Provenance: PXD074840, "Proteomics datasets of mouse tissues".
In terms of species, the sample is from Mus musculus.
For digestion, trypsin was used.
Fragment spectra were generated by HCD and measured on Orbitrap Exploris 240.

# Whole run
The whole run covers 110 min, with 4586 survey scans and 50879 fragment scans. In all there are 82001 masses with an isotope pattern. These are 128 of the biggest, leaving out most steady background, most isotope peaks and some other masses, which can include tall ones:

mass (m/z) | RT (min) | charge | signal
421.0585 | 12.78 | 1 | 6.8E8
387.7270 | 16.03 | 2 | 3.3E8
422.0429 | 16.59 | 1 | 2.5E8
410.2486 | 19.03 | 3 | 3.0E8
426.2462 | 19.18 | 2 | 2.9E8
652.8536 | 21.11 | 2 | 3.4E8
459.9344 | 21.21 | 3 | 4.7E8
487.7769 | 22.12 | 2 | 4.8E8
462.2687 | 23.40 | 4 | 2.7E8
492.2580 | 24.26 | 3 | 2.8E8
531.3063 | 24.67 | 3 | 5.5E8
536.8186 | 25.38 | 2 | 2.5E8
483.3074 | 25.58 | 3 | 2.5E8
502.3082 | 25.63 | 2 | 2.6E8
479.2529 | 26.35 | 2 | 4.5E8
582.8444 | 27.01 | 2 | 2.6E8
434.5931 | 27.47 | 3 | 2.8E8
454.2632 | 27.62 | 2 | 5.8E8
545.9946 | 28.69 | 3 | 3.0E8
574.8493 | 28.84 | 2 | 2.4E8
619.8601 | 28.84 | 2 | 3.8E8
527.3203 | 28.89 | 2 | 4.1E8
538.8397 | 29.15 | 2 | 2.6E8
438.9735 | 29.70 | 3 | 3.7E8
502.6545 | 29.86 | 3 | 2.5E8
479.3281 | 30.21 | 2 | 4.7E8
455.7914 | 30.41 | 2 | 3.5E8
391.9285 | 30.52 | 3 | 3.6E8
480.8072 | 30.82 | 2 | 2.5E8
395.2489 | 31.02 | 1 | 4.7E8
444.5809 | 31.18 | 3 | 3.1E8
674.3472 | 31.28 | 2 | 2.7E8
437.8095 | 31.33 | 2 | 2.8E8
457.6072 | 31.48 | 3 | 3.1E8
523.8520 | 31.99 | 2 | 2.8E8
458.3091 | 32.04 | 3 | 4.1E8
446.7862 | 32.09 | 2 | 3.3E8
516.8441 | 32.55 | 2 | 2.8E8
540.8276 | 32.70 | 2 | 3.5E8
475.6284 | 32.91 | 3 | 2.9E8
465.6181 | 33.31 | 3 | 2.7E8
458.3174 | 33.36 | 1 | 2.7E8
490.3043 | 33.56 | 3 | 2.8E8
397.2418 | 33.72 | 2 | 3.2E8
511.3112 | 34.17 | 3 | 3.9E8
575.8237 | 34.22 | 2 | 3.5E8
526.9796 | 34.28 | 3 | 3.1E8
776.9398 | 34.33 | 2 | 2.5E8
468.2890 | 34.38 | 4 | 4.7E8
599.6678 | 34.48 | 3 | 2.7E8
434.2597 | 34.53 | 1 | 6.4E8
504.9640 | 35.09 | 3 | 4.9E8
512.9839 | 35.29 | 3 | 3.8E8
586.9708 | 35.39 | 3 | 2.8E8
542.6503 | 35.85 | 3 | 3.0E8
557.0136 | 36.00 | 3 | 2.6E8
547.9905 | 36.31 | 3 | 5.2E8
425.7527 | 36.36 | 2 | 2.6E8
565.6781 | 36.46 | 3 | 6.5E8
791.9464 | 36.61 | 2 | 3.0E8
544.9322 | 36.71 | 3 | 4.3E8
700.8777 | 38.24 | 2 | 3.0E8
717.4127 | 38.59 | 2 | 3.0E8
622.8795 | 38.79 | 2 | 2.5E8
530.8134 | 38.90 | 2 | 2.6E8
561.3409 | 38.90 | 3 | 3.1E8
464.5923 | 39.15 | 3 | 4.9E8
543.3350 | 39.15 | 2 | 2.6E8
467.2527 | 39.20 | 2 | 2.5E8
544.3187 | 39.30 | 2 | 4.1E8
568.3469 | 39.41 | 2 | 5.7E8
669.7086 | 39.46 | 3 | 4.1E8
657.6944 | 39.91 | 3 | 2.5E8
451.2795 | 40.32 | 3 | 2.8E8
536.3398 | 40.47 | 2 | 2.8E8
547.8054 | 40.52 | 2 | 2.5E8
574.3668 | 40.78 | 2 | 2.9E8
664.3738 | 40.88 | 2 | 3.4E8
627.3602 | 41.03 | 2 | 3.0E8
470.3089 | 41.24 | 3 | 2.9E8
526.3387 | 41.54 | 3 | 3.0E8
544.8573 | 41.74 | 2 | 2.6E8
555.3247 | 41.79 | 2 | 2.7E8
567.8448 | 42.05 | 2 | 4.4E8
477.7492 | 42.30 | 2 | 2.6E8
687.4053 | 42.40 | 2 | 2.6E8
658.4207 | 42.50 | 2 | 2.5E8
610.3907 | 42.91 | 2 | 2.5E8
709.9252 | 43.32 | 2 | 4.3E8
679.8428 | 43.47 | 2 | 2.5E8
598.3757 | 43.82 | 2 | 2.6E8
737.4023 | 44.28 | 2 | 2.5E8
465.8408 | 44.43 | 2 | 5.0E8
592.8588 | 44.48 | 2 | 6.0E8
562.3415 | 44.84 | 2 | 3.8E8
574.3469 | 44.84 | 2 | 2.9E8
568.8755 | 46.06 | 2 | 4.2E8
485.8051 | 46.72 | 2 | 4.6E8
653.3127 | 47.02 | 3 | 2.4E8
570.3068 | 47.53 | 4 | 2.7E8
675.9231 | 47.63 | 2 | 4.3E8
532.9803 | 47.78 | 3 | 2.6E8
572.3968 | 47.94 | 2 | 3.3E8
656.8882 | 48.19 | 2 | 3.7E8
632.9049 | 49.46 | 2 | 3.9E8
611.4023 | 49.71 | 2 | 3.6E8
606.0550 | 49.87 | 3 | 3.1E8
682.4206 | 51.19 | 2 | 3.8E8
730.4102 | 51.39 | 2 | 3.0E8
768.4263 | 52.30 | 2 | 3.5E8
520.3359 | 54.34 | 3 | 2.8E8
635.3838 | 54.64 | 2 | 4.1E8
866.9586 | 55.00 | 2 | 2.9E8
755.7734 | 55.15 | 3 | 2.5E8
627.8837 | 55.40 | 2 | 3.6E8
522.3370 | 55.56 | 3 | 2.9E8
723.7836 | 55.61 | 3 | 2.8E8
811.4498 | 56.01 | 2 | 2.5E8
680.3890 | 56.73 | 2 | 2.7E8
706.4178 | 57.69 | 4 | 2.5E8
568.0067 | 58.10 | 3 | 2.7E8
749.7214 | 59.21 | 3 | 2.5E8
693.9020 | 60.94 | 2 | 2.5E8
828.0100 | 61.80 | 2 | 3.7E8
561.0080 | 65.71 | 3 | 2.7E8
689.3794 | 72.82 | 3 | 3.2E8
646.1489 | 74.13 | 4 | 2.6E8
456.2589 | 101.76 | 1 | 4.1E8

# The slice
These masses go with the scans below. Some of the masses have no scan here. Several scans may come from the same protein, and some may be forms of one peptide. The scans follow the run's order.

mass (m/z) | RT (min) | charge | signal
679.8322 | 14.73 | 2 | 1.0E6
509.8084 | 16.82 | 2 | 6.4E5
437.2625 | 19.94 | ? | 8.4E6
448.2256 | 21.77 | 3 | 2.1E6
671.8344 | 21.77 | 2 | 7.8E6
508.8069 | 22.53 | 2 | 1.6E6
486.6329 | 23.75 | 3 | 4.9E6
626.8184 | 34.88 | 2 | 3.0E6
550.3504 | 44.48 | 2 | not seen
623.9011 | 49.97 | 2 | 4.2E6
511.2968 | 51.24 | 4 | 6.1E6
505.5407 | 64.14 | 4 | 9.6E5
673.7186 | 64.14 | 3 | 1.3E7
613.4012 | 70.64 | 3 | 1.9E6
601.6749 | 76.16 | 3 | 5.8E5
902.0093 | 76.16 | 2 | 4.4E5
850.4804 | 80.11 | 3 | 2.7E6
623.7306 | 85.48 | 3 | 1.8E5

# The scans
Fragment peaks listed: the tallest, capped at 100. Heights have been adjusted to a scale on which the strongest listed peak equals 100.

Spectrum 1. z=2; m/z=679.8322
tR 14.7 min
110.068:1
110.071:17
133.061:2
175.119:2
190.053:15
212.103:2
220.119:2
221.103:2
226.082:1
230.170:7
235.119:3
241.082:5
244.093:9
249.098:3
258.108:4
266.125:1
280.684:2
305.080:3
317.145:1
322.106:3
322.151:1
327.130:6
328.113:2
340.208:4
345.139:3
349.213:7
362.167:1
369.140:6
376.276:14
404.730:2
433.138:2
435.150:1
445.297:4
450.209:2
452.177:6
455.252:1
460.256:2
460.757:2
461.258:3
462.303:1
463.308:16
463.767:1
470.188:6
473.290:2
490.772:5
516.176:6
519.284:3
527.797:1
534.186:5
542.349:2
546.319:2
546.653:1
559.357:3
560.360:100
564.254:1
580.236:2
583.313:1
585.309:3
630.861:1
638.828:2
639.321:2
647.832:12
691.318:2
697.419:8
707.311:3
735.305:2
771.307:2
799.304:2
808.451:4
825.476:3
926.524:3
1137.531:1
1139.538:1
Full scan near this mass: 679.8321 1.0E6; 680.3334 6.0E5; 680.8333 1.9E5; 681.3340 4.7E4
Plausible peptides:
#1 [Acetyl]-M[Oxidation]DQTQHPSK[TMT6plex] (almost certain, 99%)
Assignments: 376.276: y1 +K[TMT6plex]; 463.308: y2 +S; 560.360: y3 +P; 697.419: y4 +H; 349.213: y4^2+; 825.476: y5 +Q; 926.524: y6 +T; 463.767: y6^2+; 527.797: y7^2+ +Q; 585.309: y8^2+ +D; 190.053: b1 +[Acetyl]-M[Oxidation]; 305.080: b2 +D; 433.138: b3 +Q; 534.186: b4 +T; 799.304: b6 +QH; 445.297: y2-H2O; 542.349: y3-H2O; 340.208: y4-H2O^2+; 808.451: y5-NH3; 404.730: y5-NH3^2+; 455.252: y6-NH3^2+; 519.284: y7-NH3^2+; 241.082: b2-CH4SO; 369.140: b3-CH4SO; 470.188: b4-CH4SO; 516.176: b4-H2O; 735.305: b6-CH4SO; 771.307: a6; 647.832: p-CH4SO^2+; 235.119: HP internal; 244.093: DQ internal; 266.125: QH internal; 322.151: HPS internal; 327.130: DQT-H2O internal; 345.139: DQT internal; 450.209: QHPS internal; 110.071: H immonium; 230.170: intact tag

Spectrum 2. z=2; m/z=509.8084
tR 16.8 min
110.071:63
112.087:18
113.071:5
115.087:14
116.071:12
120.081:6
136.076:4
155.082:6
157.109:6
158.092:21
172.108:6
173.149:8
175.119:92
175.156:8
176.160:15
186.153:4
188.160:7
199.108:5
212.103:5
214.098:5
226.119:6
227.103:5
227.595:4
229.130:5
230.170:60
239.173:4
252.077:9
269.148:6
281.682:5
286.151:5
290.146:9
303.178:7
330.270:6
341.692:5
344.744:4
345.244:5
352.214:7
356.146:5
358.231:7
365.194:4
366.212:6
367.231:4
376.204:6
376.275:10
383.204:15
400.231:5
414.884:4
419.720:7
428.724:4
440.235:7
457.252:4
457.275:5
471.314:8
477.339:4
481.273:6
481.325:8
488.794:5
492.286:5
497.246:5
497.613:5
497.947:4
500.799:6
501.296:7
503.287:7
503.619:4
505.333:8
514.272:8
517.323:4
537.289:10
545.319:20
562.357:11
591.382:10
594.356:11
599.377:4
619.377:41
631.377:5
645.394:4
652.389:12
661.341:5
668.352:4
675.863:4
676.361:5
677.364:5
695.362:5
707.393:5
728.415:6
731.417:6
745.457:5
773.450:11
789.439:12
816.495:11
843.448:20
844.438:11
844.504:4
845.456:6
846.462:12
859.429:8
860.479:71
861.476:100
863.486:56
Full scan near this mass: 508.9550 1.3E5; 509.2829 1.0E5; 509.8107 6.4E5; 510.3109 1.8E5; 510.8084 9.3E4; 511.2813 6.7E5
Plausible peptides:
#1 K[TMT6plex]FGGPGAR (about even, 50%)
#2 [TMT6plex]-KFGGPGAR (less likely, 30%)
#3 anything else (less likely, 20%)
The site of the modification is ambiguous.
Assignments under the best match: 175.119: y1 +R; 303.178: y3 +GA; 400.231: y4 +P; 457.252: y5 +G; 229.130: y5^2+; 514.272: y6 +G; 661.341: y7 +F; 505.333: b2 +K[TMT6plex]F; 562.357: b3 +G; 619.377: b4 +G; 773.450: b6 +PG; 157.109: y1-H2O; 158.092: y1-NH3; 286.151: y3-NH3; 383.204: y4-NH3; 497.246: y6-NH3; 330.270: a1; 477.339: a2; 591.382: a4; 745.457: a6; 500.799: p-H2O^2+; 212.103: GGP internal; 226.119: PGA internal; 112.087: R-NH3 immonium; 120.081: F immonium; 230.170: intact tag; 501.296: p-H2O^2+ iso1

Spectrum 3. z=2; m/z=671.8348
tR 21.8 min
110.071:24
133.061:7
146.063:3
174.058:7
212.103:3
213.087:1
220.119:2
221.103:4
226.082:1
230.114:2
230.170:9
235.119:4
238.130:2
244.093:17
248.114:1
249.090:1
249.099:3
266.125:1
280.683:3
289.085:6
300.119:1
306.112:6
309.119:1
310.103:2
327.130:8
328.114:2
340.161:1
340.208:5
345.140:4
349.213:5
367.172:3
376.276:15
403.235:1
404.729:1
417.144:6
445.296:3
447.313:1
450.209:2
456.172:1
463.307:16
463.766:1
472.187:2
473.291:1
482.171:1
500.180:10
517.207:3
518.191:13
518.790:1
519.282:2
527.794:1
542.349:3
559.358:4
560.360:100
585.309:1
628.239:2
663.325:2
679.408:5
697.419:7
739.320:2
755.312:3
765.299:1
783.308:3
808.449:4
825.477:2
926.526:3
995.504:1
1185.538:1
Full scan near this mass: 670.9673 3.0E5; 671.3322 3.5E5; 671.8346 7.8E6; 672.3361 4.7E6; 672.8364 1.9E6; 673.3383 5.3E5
Against scan 1, this peptide measures about 15.99 Da lighter. The peaks in common include scan 1's y3, y4, y4^2+, y5, y6, y6^2+, y7^2+ and y8^2+. Shifted by that mass: that scan's b1 to 174.058, b2 to 289.085, b3 to 417.144, b4 to 518.191, b6 to 783.308.
Plausible peptides:
#1 [Acetyl]-MDQTQHPSK[TMT6plex] (almost certain, 99%)
Assignments: 376.276: y1 +K[TMT6plex]; 463.307: y2 +S; 560.360: y3 +P; 697.419: y4 +H; 349.213: y4^2+; 825.477: y5 +Q; 926.526: y6 +T; 463.766: y6^2+; 527.794: y7^2+ +Q; 585.309: y8^2+ +D; 174.058: b1 +[Acetyl]-M; 289.085: b2 +D; 417.144: b3 +Q; 518.191: b4 +T; 783.308: b6 +QH; 445.296: y2-H2O; 542.349: y3-H2O; 679.408: y4-H2O; 340.208: y4-H2O^2+; 808.449: y5-NH3; 404.729: y5-NH3^2+; 518.790: y7-H2O^2+; 519.282: y7-NH3^2+; 500.180: b4-H2O; 628.239: b5-H2O; 765.299: b6-H2O; 146.063: a1; 755.312: a6; 663.325: p-NH3^2+; 212.103: QT-H2O internal; 230.114: QT internal; 235.119: HP internal; 238.130: QH-CO internal; 244.093: DQ internal; 266.125: QH internal; 327.130: DQT-H2O internal; 345.140: DQT internal; 367.172: TQH internal; 450.209: QHPS internal; 110.071: H immonium; 230.170: intact tag

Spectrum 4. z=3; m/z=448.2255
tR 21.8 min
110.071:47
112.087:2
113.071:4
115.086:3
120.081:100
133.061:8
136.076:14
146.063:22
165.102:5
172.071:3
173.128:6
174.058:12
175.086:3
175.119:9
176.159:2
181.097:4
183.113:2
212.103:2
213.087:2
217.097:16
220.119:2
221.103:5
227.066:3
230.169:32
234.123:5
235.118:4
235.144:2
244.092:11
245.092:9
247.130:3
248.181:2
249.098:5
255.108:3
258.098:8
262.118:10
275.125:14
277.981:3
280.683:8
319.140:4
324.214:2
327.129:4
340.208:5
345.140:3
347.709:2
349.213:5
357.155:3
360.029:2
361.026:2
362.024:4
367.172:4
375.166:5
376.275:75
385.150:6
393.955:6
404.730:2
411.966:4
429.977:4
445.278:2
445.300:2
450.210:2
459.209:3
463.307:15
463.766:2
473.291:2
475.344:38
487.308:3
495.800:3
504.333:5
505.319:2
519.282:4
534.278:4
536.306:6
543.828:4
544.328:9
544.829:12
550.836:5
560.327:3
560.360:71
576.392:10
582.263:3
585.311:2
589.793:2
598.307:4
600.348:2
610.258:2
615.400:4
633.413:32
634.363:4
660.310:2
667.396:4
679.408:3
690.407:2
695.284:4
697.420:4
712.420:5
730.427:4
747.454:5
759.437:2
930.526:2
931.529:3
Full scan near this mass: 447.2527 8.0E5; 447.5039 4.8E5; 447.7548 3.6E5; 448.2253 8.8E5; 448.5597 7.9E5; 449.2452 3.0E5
Same neutral mass as scan 3, at another charge and at about the same time. Shared peaks include scan 3's b1, y1, y2, y3, y4, y4^2+, y6^2+ and y8^2+.
Plausible peptides:
#1 [Acetyl]-MDQTQHPSK[TMT6plex] (almost certain, 99%)
Assignments: 376.275: y1 +K[TMT6plex]; 463.307: y2 +S; 560.360: y3 +P; 280.683: y3^2+; 697.420: y4 +H; 349.213: y4^2+; 463.766: y6^2+ +TQ; 585.311: y8^2+ +DQ; 174.058: b1 +[Acetyl]-M; 445.300: y2-H2O; 679.408: y4-H2O; 340.208: y4-H2O^2+; 404.730: y5-NH3^2+; 519.282: y7-NH3^2+; 146.063: a1; 327.129: DQT-H2O internal; 345.140: DQT internal; 367.172: TQH internal; 450.210: QHPS internal; 110.071: H immonium; 230.169: intact tag

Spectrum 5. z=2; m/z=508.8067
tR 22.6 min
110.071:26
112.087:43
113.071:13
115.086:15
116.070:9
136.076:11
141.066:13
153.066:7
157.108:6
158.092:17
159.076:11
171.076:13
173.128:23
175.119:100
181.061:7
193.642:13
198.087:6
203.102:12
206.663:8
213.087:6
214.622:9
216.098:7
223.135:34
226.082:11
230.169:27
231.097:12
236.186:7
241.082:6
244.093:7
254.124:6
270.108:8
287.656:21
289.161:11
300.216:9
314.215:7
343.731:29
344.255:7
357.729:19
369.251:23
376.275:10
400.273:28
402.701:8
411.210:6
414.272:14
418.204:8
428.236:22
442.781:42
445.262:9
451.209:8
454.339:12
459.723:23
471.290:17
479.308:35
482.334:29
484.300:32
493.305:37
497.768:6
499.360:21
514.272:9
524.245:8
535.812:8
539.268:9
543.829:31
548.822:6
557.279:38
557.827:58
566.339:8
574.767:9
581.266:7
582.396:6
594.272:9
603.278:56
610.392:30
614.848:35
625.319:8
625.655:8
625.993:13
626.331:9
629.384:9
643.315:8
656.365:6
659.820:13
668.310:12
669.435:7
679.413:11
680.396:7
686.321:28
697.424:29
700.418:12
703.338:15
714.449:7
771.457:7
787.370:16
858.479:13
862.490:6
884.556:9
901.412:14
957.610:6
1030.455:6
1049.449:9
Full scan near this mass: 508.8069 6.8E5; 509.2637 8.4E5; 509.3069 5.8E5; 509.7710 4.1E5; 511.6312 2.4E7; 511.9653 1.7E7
Plausible peptides:
#1 QDVK[TMT6plex]AAR (about even, 50%)
#2 anything else (about even, 50%)
Assignments: 175.119: y1 +R; 244.093: b2 +QD; 700.418: b4 +VK[TMT6plex]; 771.457: b5 +A; 157.108: y1-H2O; 158.092: y1-NH3; 226.082: b2-H2O; 216.098: a2; 112.087: R-NH3 immonium; 230.169: intact tag

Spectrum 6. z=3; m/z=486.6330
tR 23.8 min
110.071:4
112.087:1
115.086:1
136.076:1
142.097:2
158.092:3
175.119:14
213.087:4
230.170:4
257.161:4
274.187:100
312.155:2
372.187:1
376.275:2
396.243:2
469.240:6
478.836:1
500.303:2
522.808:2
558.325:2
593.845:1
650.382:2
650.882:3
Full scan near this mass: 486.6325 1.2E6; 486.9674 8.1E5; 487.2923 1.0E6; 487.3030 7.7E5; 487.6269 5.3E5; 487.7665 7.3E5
Plausible peptides:
#1 [TMT6plex]-AAQPLRSEK[TMT6plex] (highly likely, 90%)
Assignments: 376.275: y1 +K[TMT6plex]; 500.303: b3 +[TMT6plex]-AAQ; 112.087: R-NH3 immonium; 230.170: intact tag

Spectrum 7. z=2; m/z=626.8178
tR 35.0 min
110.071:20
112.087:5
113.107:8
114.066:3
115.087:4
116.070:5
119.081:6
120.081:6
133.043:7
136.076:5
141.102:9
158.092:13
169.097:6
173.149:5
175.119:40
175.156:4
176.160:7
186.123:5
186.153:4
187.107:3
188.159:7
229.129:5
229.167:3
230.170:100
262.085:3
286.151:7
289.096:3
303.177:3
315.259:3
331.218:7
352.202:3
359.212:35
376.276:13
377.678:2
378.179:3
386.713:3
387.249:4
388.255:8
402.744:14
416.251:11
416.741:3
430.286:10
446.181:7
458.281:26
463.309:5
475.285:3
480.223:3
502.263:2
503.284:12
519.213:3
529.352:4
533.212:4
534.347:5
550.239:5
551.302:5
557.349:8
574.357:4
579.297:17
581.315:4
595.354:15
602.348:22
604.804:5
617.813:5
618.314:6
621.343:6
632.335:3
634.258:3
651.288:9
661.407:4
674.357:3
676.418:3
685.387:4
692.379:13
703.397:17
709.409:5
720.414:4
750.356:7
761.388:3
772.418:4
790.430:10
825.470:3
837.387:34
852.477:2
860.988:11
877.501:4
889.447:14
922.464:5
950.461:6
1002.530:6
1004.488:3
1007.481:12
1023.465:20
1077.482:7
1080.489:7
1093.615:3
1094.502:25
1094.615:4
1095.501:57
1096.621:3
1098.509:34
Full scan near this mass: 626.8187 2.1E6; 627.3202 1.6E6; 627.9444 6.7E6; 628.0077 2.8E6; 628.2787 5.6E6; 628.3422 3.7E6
Plausible peptides:
#1 [TMT6plex]-WSVTSC[Carbamidomethyl]GAR (almost certain, 99%)
Assignments: 175.119: y1 +R; 303.177: y3 +GA; 550.239: y5 +SC[Carbamidomethyl]; 651.288: y6 +T; 750.356: y7 +V; 837.387: y8 +S; 416.251: b1 +[TMT6plex]-W; 503.284: b2 +S; 602.348: b3 +V; 703.397: b4 +T; 790.430: b5 +S; 950.461: b6 +C[Carbamidomethyl]; 1007.481: b7 +G; 158.092: y1-NH3; 229.129: y2-NH3; 286.151: y3-NH3; 446.181: y4-NH3; 533.212: y5-NH3; 634.258: y6-NH3; 685.387: b4-H2O; 772.418: b5-H2O; 388.255: a1; 475.285: a2; 574.357: a3; 922.464: a6; 617.813: p-H2O^2+; 289.096: C[Carbamidomethyl]GA internal; 112.087: R-NH3 immonium; 133.043: C(cam) immonium; 230.170: intact tag; 618.314: p-H2O^2+ iso1

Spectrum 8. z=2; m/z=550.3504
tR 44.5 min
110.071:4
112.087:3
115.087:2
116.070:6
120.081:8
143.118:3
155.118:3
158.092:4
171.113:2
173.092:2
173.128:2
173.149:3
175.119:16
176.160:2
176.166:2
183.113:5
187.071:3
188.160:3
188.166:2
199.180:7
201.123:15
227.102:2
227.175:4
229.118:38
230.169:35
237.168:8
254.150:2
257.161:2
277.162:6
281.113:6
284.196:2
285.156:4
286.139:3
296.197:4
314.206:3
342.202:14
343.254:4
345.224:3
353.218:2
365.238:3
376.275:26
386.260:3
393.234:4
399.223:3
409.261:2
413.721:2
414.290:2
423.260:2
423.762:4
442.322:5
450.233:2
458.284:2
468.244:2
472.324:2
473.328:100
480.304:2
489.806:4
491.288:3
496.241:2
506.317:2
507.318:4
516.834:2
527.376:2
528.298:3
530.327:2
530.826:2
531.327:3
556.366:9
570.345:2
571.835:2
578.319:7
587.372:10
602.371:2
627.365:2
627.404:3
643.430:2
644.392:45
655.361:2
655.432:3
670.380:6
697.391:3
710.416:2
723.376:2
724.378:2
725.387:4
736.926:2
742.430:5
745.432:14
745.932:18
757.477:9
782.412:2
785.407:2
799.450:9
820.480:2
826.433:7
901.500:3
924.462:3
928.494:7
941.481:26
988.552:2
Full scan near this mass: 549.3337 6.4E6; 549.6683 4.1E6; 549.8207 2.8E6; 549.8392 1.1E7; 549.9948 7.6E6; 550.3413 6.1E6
Plausible peptides:
#1 VTLEALPK[TMT6plex] (highly likely, 95%)
Assignments: 376.275: y1 +K[TMT6plex]; 473.328: y2 +P; 201.123: b2 +VT; 314.206: b3 +L; 627.365: b6 +EAL; 183.113: b2-H2O; 296.197: b3-H2O; 173.128: a2; 230.169: intact tag

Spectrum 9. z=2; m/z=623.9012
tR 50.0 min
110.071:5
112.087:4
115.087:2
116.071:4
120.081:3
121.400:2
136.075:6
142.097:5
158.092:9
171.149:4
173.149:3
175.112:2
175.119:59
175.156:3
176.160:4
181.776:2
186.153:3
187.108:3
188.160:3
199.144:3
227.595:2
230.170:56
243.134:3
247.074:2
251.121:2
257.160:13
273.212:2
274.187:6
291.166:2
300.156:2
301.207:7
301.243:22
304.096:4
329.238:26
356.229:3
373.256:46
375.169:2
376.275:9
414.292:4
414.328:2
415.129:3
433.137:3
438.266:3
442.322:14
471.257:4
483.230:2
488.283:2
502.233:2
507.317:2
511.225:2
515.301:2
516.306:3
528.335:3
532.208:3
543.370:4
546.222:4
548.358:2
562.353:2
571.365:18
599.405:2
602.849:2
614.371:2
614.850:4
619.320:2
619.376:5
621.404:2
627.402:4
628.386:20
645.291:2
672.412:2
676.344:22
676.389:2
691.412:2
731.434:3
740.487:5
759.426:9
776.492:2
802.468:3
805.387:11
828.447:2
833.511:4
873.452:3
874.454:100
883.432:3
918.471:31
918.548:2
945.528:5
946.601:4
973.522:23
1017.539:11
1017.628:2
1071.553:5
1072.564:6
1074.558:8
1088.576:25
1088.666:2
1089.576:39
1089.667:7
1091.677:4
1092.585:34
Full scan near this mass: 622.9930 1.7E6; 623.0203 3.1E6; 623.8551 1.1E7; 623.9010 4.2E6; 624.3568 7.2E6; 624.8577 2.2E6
Plausible peptides:
#1 [TMT6plex]-ALGGVIMK[TMT6plex] (highly likely, 90%)
Assignments: 376.275: y1 +K[TMT6plex]; 507.317: y2 +M; 776.492: y5 +GVI; 833.511: y6 +G; 946.601: y7 +L; 301.207: b1 +[TMT6plex]-A; 414.292: b2 +L; 528.335: b4 +GG; 627.402: b5 +V; 740.487: b6 +I; 273.212: a1; 599.405: a5; 230.170: intact tag
Likely also present: [TMT6plex]-VLEGMDVVR [z=2] - 175.119: y1; 274.187: y2; 373.256: y3; 442.322: b2; 488.283: y4; 571.365: b3; 619.320: y5; 628.386: b4; 676.344: y6; 759.426: b5; 805.387: y7; 874.454: b6; 918.471: y8; 973.522: b7

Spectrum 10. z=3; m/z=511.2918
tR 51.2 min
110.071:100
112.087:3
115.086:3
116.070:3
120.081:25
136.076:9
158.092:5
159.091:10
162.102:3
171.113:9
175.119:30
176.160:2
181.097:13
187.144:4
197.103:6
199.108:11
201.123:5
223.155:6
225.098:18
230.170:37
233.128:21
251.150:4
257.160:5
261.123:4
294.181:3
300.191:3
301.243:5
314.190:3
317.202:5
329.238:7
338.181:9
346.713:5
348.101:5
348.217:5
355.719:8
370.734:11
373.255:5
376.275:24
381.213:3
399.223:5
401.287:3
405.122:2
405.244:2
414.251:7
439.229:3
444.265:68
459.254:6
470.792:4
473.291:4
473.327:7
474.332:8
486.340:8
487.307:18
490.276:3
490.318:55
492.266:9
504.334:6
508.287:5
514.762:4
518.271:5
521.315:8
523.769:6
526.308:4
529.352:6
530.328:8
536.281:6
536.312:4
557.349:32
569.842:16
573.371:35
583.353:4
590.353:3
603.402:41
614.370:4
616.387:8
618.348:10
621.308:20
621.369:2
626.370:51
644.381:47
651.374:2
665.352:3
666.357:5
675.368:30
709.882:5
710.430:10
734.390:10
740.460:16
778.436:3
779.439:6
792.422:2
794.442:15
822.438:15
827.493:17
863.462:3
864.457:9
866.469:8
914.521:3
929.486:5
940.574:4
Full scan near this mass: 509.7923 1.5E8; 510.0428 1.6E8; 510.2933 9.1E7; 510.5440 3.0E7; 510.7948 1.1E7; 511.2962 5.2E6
Plausible peptides:
#1 [TMT6plex]-SLGMGFHSLVVR (almost certain, 99%)
Assignments: 175.119: y1 +R; 373.255: y3 +VV; 486.340: y4 +L; 573.371: y5 +S; 710.430: y6 +H; 355.719: y6^2+; 914.521: y8 +GF; 317.202: b1 +[TMT6plex]-S; 487.307: b3 +LG; 618.348: b4 +M; 675.368: b5 +G; 822.438: b6 +F; 523.769: b8^2+ +HS; 158.092: y1-NH3; 257.160: y2-NH3; 346.713: y6-H2O^2+; 514.762: b8-H2O^2+; 590.353: a4; 794.442: a6; 300.191: SLV internal; 338.181: HSL internal; 110.071: H immonium; 112.087: R-NH3 immonium; 120.081: F immonium; 230.170: intact tag
Likely also present: [TMT6plex]-VDLSPYPTISHINK[TMT6plex] [z=4] - 376.275: y1; 444.265: b2; 490.318: y2; 557.349: b3; 603.402: y3; 644.381: b4; 740.460: y4; 827.493: y5; 940.574: y6

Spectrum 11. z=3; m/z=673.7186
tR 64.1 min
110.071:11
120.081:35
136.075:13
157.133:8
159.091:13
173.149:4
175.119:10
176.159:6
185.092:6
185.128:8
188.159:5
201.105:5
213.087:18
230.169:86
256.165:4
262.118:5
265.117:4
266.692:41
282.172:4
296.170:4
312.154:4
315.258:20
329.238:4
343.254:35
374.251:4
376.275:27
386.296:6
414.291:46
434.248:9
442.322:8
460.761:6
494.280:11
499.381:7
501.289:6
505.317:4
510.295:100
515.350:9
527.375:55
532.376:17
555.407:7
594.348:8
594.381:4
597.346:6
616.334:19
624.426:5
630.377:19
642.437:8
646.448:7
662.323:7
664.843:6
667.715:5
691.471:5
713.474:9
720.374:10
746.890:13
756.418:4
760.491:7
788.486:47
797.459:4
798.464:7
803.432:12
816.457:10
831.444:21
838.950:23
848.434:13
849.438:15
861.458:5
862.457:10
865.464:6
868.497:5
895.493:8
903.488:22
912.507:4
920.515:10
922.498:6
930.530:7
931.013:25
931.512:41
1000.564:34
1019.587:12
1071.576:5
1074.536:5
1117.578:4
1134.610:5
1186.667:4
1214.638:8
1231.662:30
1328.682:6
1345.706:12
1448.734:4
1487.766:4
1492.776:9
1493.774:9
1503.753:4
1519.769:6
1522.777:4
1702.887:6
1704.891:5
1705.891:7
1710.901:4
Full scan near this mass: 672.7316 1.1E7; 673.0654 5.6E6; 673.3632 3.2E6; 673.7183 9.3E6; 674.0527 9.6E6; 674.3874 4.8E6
Plausible peptides:
#1 [TMT6plex]-LALFNPDVSWDRK[TMT6plex] (almost certain, 99%)
Assignments: 376.275: y1 +K[TMT6plex]; 532.376: y2 +R; 266.692: y2^2+; 920.515: y5 +SWD; 460.761: y5^2+; 1019.587: y6 +V; 510.295: y6^2+; 1134.610: y7 +D; 1231.662: y8 +P; 616.334: y8^2+; 1345.706: y9 +N; 1492.776: y10 +F; 746.890: y10^2+; 803.432: y11^2+ +L; 838.950: y12^2+ +A; 343.254: b1 +[TMT6plex]-L; 414.291: b2 +A; 527.375: b3 +L; 788.486: b5 +FN; 1000.564: b7 +PD; 1186.667: b9 +VS; 1487.766: b11 +WD; 515.350: y2-NH3; 630.377: y3-NH3; 816.457: y4-NH3; 903.488: y5-NH3; 501.289: y6-H2O^2+; 1117.578: y7-NH3; 1214.638: y8-NH3; 1328.682: y9-NH3; 664.843: y9-NH3^2+; 315.258: a1; 386.296: a2; 499.381: a3; 760.491: a5; 667.715: p-H2O^3+; 157.133: AL-CO internal; 185.092: PD-CO internal; 185.128: AL internal; 213.087: PD internal; 262.118: FN internal; 312.154: PDV internal; 120.081: F immonium; 159.091: W immonium; 230.169: intact tag; 1493.774: y10 iso1
Likely also present: [TMT6plex]-YTPEQVAMATVTALHR [z=3] - 175.119: y1; 494.280: b2; 597.346: y5; 720.374: b4; 797.459: y7; 848.434: b5; 868.497: y8; 1705.891: b14

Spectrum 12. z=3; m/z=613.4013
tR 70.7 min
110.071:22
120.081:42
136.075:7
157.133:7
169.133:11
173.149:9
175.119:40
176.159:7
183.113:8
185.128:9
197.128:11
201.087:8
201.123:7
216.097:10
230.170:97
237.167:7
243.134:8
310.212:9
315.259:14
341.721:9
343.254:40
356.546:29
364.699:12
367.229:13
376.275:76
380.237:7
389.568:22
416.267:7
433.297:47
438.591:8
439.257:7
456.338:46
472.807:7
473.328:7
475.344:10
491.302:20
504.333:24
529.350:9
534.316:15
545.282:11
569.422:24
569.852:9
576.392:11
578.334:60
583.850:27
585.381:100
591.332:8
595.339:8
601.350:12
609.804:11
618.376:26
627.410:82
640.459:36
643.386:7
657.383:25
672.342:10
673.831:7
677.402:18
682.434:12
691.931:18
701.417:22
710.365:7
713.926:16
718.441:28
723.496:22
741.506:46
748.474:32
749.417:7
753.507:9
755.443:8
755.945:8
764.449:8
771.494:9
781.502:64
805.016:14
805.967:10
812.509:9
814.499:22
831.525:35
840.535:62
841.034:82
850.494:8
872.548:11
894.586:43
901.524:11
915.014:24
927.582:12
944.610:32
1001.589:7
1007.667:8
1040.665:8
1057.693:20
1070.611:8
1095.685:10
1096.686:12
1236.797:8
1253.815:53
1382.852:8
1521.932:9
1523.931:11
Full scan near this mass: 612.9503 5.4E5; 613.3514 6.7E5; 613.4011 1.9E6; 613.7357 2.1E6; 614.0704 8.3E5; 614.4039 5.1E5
Plausible peptides:
#1 [TMT6plex]-LLEPVLLLGK[TMT6plex]ER (almost certain, 99%)
Assignments: 175.119: y1 +R; 718.441: y4 +GK[TMT6plex]E; 831.525: y5 +L; 416.267: y5^2+; 944.610: y6 +L; 472.807: y6^2+; 1057.693: y7 +L; 529.350: y7^2+; 1253.815: y9 +PV; 627.410: y9^2+; 1382.852: y10 +E; 691.931: y10^2+; 748.474: y11^2+ +L; 343.254: b1 +[TMT6plex]-L; 456.338: b2 +L; 585.381: b3 +E; 682.434: b4 +P; 781.502: b5 +V; 894.586: b6 +L; 1007.667: b7 +L; 701.417: y4-NH3; 814.499: y5-NH3; 927.582: y6-NH3; 1040.665: y7-NH3; 1236.797: y9-NH3; 315.259: a1; 753.507: a5; 310.212: PVL internal; 439.257: LEPV internal; 230.170: intact tag
Likely also present: [TMT6plex]-LLLATMESMNAGK[TMT6plex] [z=3] - 376.275: y1; 433.297: y2; 504.333: y3; 569.422: b3; 618.376: y4; 640.459: b4; 741.506: b5; 749.417: y5; 872.548: b6; 1001.589: b7

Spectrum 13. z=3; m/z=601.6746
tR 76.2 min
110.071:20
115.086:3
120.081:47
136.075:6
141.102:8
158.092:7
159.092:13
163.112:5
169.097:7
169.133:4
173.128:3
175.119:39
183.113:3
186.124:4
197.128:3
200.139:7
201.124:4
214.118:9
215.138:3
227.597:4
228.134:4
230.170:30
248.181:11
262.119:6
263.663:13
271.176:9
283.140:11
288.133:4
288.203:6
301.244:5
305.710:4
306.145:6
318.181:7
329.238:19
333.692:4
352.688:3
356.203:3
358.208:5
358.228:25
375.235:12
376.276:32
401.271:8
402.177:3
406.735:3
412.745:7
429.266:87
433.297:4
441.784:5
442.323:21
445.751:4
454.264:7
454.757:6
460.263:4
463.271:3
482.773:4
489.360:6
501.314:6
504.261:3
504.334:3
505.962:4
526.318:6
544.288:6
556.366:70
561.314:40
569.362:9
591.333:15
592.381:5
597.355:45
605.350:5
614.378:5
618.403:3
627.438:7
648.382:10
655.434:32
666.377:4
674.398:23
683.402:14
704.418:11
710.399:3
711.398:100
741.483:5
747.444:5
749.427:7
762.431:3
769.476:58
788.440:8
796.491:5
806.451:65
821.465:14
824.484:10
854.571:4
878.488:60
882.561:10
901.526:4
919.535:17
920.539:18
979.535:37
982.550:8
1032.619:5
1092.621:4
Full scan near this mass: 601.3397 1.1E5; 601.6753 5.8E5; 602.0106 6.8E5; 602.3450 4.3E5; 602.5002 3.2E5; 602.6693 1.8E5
Plausible peptides:
#1 [TMT6plex]-QAPANLTGFLWSLR (almost certain, 99%)
Assignments: 175.119: y1 +R; 288.203: y2 +L; 375.235: y3 +S; 561.314: y4 +W; 674.398: y5 +L; 821.465: y6 +F; 878.488: y7 +G; 979.535: y8 +T; 1092.621: y9 +L; 358.228: b1 +[TMT6plex]-Q; 429.266: b2 +A; 526.318: b3 +P; 597.355: b4 +A; 711.398: b5 +N; 824.484: b6 +L; 982.550: b8 +TG; 158.092: y1-NH3; 271.176: y2-NH3; 358.208: y3-NH3; 544.288: y4-NH3; 401.271: a2; 569.362: a4; 683.402: a5; 796.491: a6; 141.102: AP-CO internal; 169.097: AP internal; 173.128: SL-CO internal; 183.113: SL-H2O internal; 197.128: LT-H2O internal; 200.139: NL-CO internal; 201.124: SL internal; 215.138: LT internal; 228.134: NL internal; 283.140: PAN internal; 288.133: TGF-H2O internal; 306.145: TGF internal; 318.181: GFL internal; 504.261: GFLW internal; 120.081: F immonium; 159.092: W immonium; 230.170: intact tag
Likely also present: [TMT6plex]-VINVNLIGTFNVIR [z=3] - 442.323: b2; 501.314: y4; 556.366: b3; 648.382: y5; 655.434: b4; 749.427: y6; 769.476: b5; 806.451: y7; 882.561: b6; 919.535: y8; 1032.619: y9

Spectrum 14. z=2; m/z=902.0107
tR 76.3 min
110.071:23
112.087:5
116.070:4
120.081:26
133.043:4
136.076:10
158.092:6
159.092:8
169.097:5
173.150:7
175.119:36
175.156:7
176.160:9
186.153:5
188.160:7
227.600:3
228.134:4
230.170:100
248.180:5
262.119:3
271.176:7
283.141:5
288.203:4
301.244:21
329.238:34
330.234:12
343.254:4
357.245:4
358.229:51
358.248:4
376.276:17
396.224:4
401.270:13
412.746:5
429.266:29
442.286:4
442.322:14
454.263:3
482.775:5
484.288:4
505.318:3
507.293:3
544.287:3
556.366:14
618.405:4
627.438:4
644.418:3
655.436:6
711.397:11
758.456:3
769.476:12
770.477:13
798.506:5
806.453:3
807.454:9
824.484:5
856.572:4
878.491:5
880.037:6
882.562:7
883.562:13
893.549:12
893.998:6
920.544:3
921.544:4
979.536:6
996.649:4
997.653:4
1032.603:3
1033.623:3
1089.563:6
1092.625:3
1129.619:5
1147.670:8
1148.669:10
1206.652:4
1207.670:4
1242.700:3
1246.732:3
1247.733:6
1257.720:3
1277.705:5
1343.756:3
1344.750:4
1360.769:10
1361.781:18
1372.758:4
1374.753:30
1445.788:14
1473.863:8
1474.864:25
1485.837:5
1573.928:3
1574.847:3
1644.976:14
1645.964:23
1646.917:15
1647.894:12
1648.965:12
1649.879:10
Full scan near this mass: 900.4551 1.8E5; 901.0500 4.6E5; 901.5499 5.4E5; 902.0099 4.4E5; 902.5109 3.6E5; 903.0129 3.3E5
Same neutral mass as scan 13, in a different charge state and at about the same time. Recurring here: scan 13's b2, b5, b6, y1, y2, y7, y8 and y9.
Plausible peptides:
#1 [TMT6plex]-QAPANLTGFLWSLR (almost certain, 99%)
Assignments: 175.119: y1 +R; 288.203: y2 +L; 878.491: y7; 979.536: y8 +T; 1092.625: y9 +L; 1206.652: y10 +N; 1277.705: y11 +A; 1374.753: y12 +P; 1445.788: y13 +A; 358.229: b1 +[TMT6plex]-Q; 429.266: b2 +A; 711.397: b5 +PAN; 824.484: b6 +L; 1129.619: b9 +TGF; 1242.700: b10 +L; 158.092: y1-NH3; 271.176: y2-NH3; 544.287: y4-NH3; 807.454: b6-NH3; 330.234: a1; 401.270: a2; 283.141: PAN internal; 396.224: PANL internal; 112.087: R-NH3 immonium; 120.081: F immonium; 159.092: W immonium; 230.170: intact tag
Likely also present: [TMT6plex]-VINVNLIGTFNVIR [z=2] - 442.322: b2; 556.366: b3; 655.436: b4; 769.476: b5; 806.453: y7; 882.562: b6

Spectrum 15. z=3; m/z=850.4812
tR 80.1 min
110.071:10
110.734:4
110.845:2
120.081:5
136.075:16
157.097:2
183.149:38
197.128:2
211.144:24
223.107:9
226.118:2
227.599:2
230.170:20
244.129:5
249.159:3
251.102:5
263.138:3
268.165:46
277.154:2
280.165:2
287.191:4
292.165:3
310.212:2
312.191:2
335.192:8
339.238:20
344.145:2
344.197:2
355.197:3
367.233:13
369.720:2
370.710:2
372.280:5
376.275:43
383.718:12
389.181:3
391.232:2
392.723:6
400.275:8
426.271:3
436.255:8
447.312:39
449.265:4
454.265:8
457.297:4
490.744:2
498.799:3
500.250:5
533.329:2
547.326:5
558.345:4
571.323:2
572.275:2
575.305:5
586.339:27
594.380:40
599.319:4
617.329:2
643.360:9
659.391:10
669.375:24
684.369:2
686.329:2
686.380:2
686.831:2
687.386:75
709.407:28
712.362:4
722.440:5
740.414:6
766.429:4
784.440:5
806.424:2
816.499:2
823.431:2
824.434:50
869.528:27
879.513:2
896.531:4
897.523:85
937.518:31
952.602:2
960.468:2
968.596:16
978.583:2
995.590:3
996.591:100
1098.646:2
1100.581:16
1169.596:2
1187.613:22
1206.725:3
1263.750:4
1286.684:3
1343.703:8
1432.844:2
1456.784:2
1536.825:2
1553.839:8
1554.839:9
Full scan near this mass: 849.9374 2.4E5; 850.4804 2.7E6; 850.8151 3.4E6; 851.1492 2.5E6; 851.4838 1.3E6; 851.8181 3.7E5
Plausible peptides:
#1 [TMT6plex]-GIGETPIVPLGVSYIDDFAK[TMT6plex] (almost certain, 99%)
Assignments: 376.275: y1 +K[TMT6plex]; 447.312: y2 +A; 594.380: y3 +F; 709.407: y4 +D; 824.434: y5 +D; 937.518: y6 +I; 1100.581: y7 +Y; 1187.613: y8 +S; 1286.684: y9 +V; 1343.703: y10 +G; 1456.784: y11 +L; 1553.839: y12 +P; 287.191: b1 +[TMT6plex]-G; 400.275: b2 +I; 457.297: b3 +G; 586.339: b4 +E; 687.386: b5 +T; 784.440: b6 +P; 897.523: b7 +I; 996.591: b8 +V; 1206.725: b10 +PL; 1263.750: b11 +G; 806.424: y5-H2O; 1169.596: y8-H2O; 1536.825: y12-NH3; 669.375: b5-H2O; 766.429: b6-H2O; 879.513: b7-H2O; 978.583: b8-H2O; 372.280: a2; 558.345: a4; 659.391: a5; 869.528: a7; 968.596: a8; 157.097: GV internal; 183.149: PI-CO internal; 197.128: VP internal; 211.144: PI internal; 223.107: SY-CO internal; 226.118: GVS-H2O internal; 244.129: GVS internal; 249.159: YI-CO internal; 251.102: SY internal; 268.165: PLG internal; 277.154: YI internal; 310.212: PIV internal; 312.191: TPI internal; 344.145: IDD internal; 367.233: VPLG internal; 454.265: PLGVS internal; 617.329: PLGVSY internal; 120.081: F immonium; 136.075: Y immonium; 230.170: intact tag; 1554.839: y12 iso1

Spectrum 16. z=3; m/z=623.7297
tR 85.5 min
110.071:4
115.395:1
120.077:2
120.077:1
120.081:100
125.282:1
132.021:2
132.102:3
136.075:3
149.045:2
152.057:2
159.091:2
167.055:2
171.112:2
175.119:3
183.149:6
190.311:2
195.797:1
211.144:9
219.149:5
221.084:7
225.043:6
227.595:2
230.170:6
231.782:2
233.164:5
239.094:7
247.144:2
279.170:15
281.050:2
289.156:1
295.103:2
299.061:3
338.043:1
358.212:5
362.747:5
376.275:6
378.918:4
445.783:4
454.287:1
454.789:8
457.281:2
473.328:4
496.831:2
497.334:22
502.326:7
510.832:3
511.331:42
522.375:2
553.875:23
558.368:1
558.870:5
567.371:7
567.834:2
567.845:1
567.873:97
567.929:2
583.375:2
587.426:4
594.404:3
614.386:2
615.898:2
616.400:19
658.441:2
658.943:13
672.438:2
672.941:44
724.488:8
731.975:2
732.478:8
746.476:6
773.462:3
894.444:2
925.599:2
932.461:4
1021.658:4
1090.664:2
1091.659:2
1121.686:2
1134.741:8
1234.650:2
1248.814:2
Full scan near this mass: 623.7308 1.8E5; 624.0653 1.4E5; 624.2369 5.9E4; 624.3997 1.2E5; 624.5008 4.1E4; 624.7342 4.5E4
Plausible peptides:
#1 [TMT6plex]-K[TMT6plex]HPSLIPLFVFI (almost certain, 99%)
Assignments: 132.102: y1 +I; 279.170: y2 +F; 587.426: b1 +[TMT6plex]-K[TMT6plex]; 724.488: b2 +H; 362.747: b2^2+; 454.789: b4^2+ +PS; 1021.658: b5 +L; 511.331: b5^2+; 1134.741: b6 +I; 567.873: b6^2+; 616.400: b7^2+ +P; 672.941: b8^2+ +L; 746.476: b9^2+ +F; 445.783: b4-H2O^2+; 502.326: b5-H2O^2+; 558.870: b6-H2O^2+; 183.149: IP-CO internal; 211.144: IP internal; 219.149: FV-CO internal; 247.144: FV internal; 358.212: PLF internal; 457.281: PLFV internal; 110.071: H immonium; 120.081: F immonium; 230.170: intact tag

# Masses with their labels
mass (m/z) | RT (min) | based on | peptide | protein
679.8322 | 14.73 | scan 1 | [Acetyl]-M[Oxidation]DQTQHPSK[TMT6plex] | Slco1b2
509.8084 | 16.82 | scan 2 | K[TMT6plex]FGGPGAR (site uncertain) | Rps16
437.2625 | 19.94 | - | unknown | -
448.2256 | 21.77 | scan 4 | [Acetyl]-MDQTQHPSK[TMT6plex] | Slco1b2
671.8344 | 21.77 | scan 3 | [Acetyl]-MDQTQHPSK[TMT6plex] | Slco1b2
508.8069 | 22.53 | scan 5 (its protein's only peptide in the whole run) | QDVK[TMT6plex]AAR (uncertain) | Gna14, if the peptide is right (rests on one peptide)
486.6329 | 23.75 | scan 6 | [TMT6plex]-AAQPLRSEK[TMT6plex] | Slco1b2
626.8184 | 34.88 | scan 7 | [TMT6plex]-WSVTSC[Carbamidomethyl]GAR | Slco1b2
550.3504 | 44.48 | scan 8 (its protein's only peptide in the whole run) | VTLEALPK[TMT6plex] | Gsdma3 (or a close relative) (rests on one peptide)
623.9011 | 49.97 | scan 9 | [TMT6plex]-ALGGVIMK[TMT6plex] | Slco1b2
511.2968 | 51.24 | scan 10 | [TMT6plex]-SLGMGFHSLVVR | Slco1b2
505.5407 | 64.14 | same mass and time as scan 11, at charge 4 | [TMT6plex]-LALFNPDVSWDRK[TMT6plex] | Ndufa4
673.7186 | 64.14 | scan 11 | [TMT6plex]-LALFNPDVSWDRK[TMT6plex] | Ndufa4
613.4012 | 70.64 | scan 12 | [TMT6plex]-LLEPVLLLGK[TMT6plex]ER | Rps16
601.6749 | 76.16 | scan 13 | [TMT6plex]-QAPANLTGFLWSLR | Slco1b2
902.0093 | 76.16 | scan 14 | [TMT6plex]-QAPANLTGFLWSLR | Slco1b2
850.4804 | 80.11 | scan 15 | [TMT6plex]-GIGETPIVPLGVSYIDDFAK[TMT6plex] | Slco1b2
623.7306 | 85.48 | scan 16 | [TMT6plex]-K[TMT6plex]HPSLIPLFVFI | Ndufa4

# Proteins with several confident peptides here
- Scans 1, 3, 4, 6, 7, 9, 10, 13, 14 and 15: 7 peptides of Solute carrier organic anion transporter family member 1B2 (Slco1b2, Q9JJL3). These scans cover residues 1-18, 40-47, 177-196, 312-325, 565-576 and 598-606 of its 689 residues.
- Scans 2 and 12: 2 peptides of Small ribosomal subunit protein uS9 (Rps16, P14131). These scans cover residues 51-62 and 131-138 of its 146 residues.
- Scans 11 and 16: 2 peptides of Cytochrome c oxidase subunit NDUFA4 (Ndufa4, Q62425). These scans cover residues 11-22 and 36-48 of its 82 residues.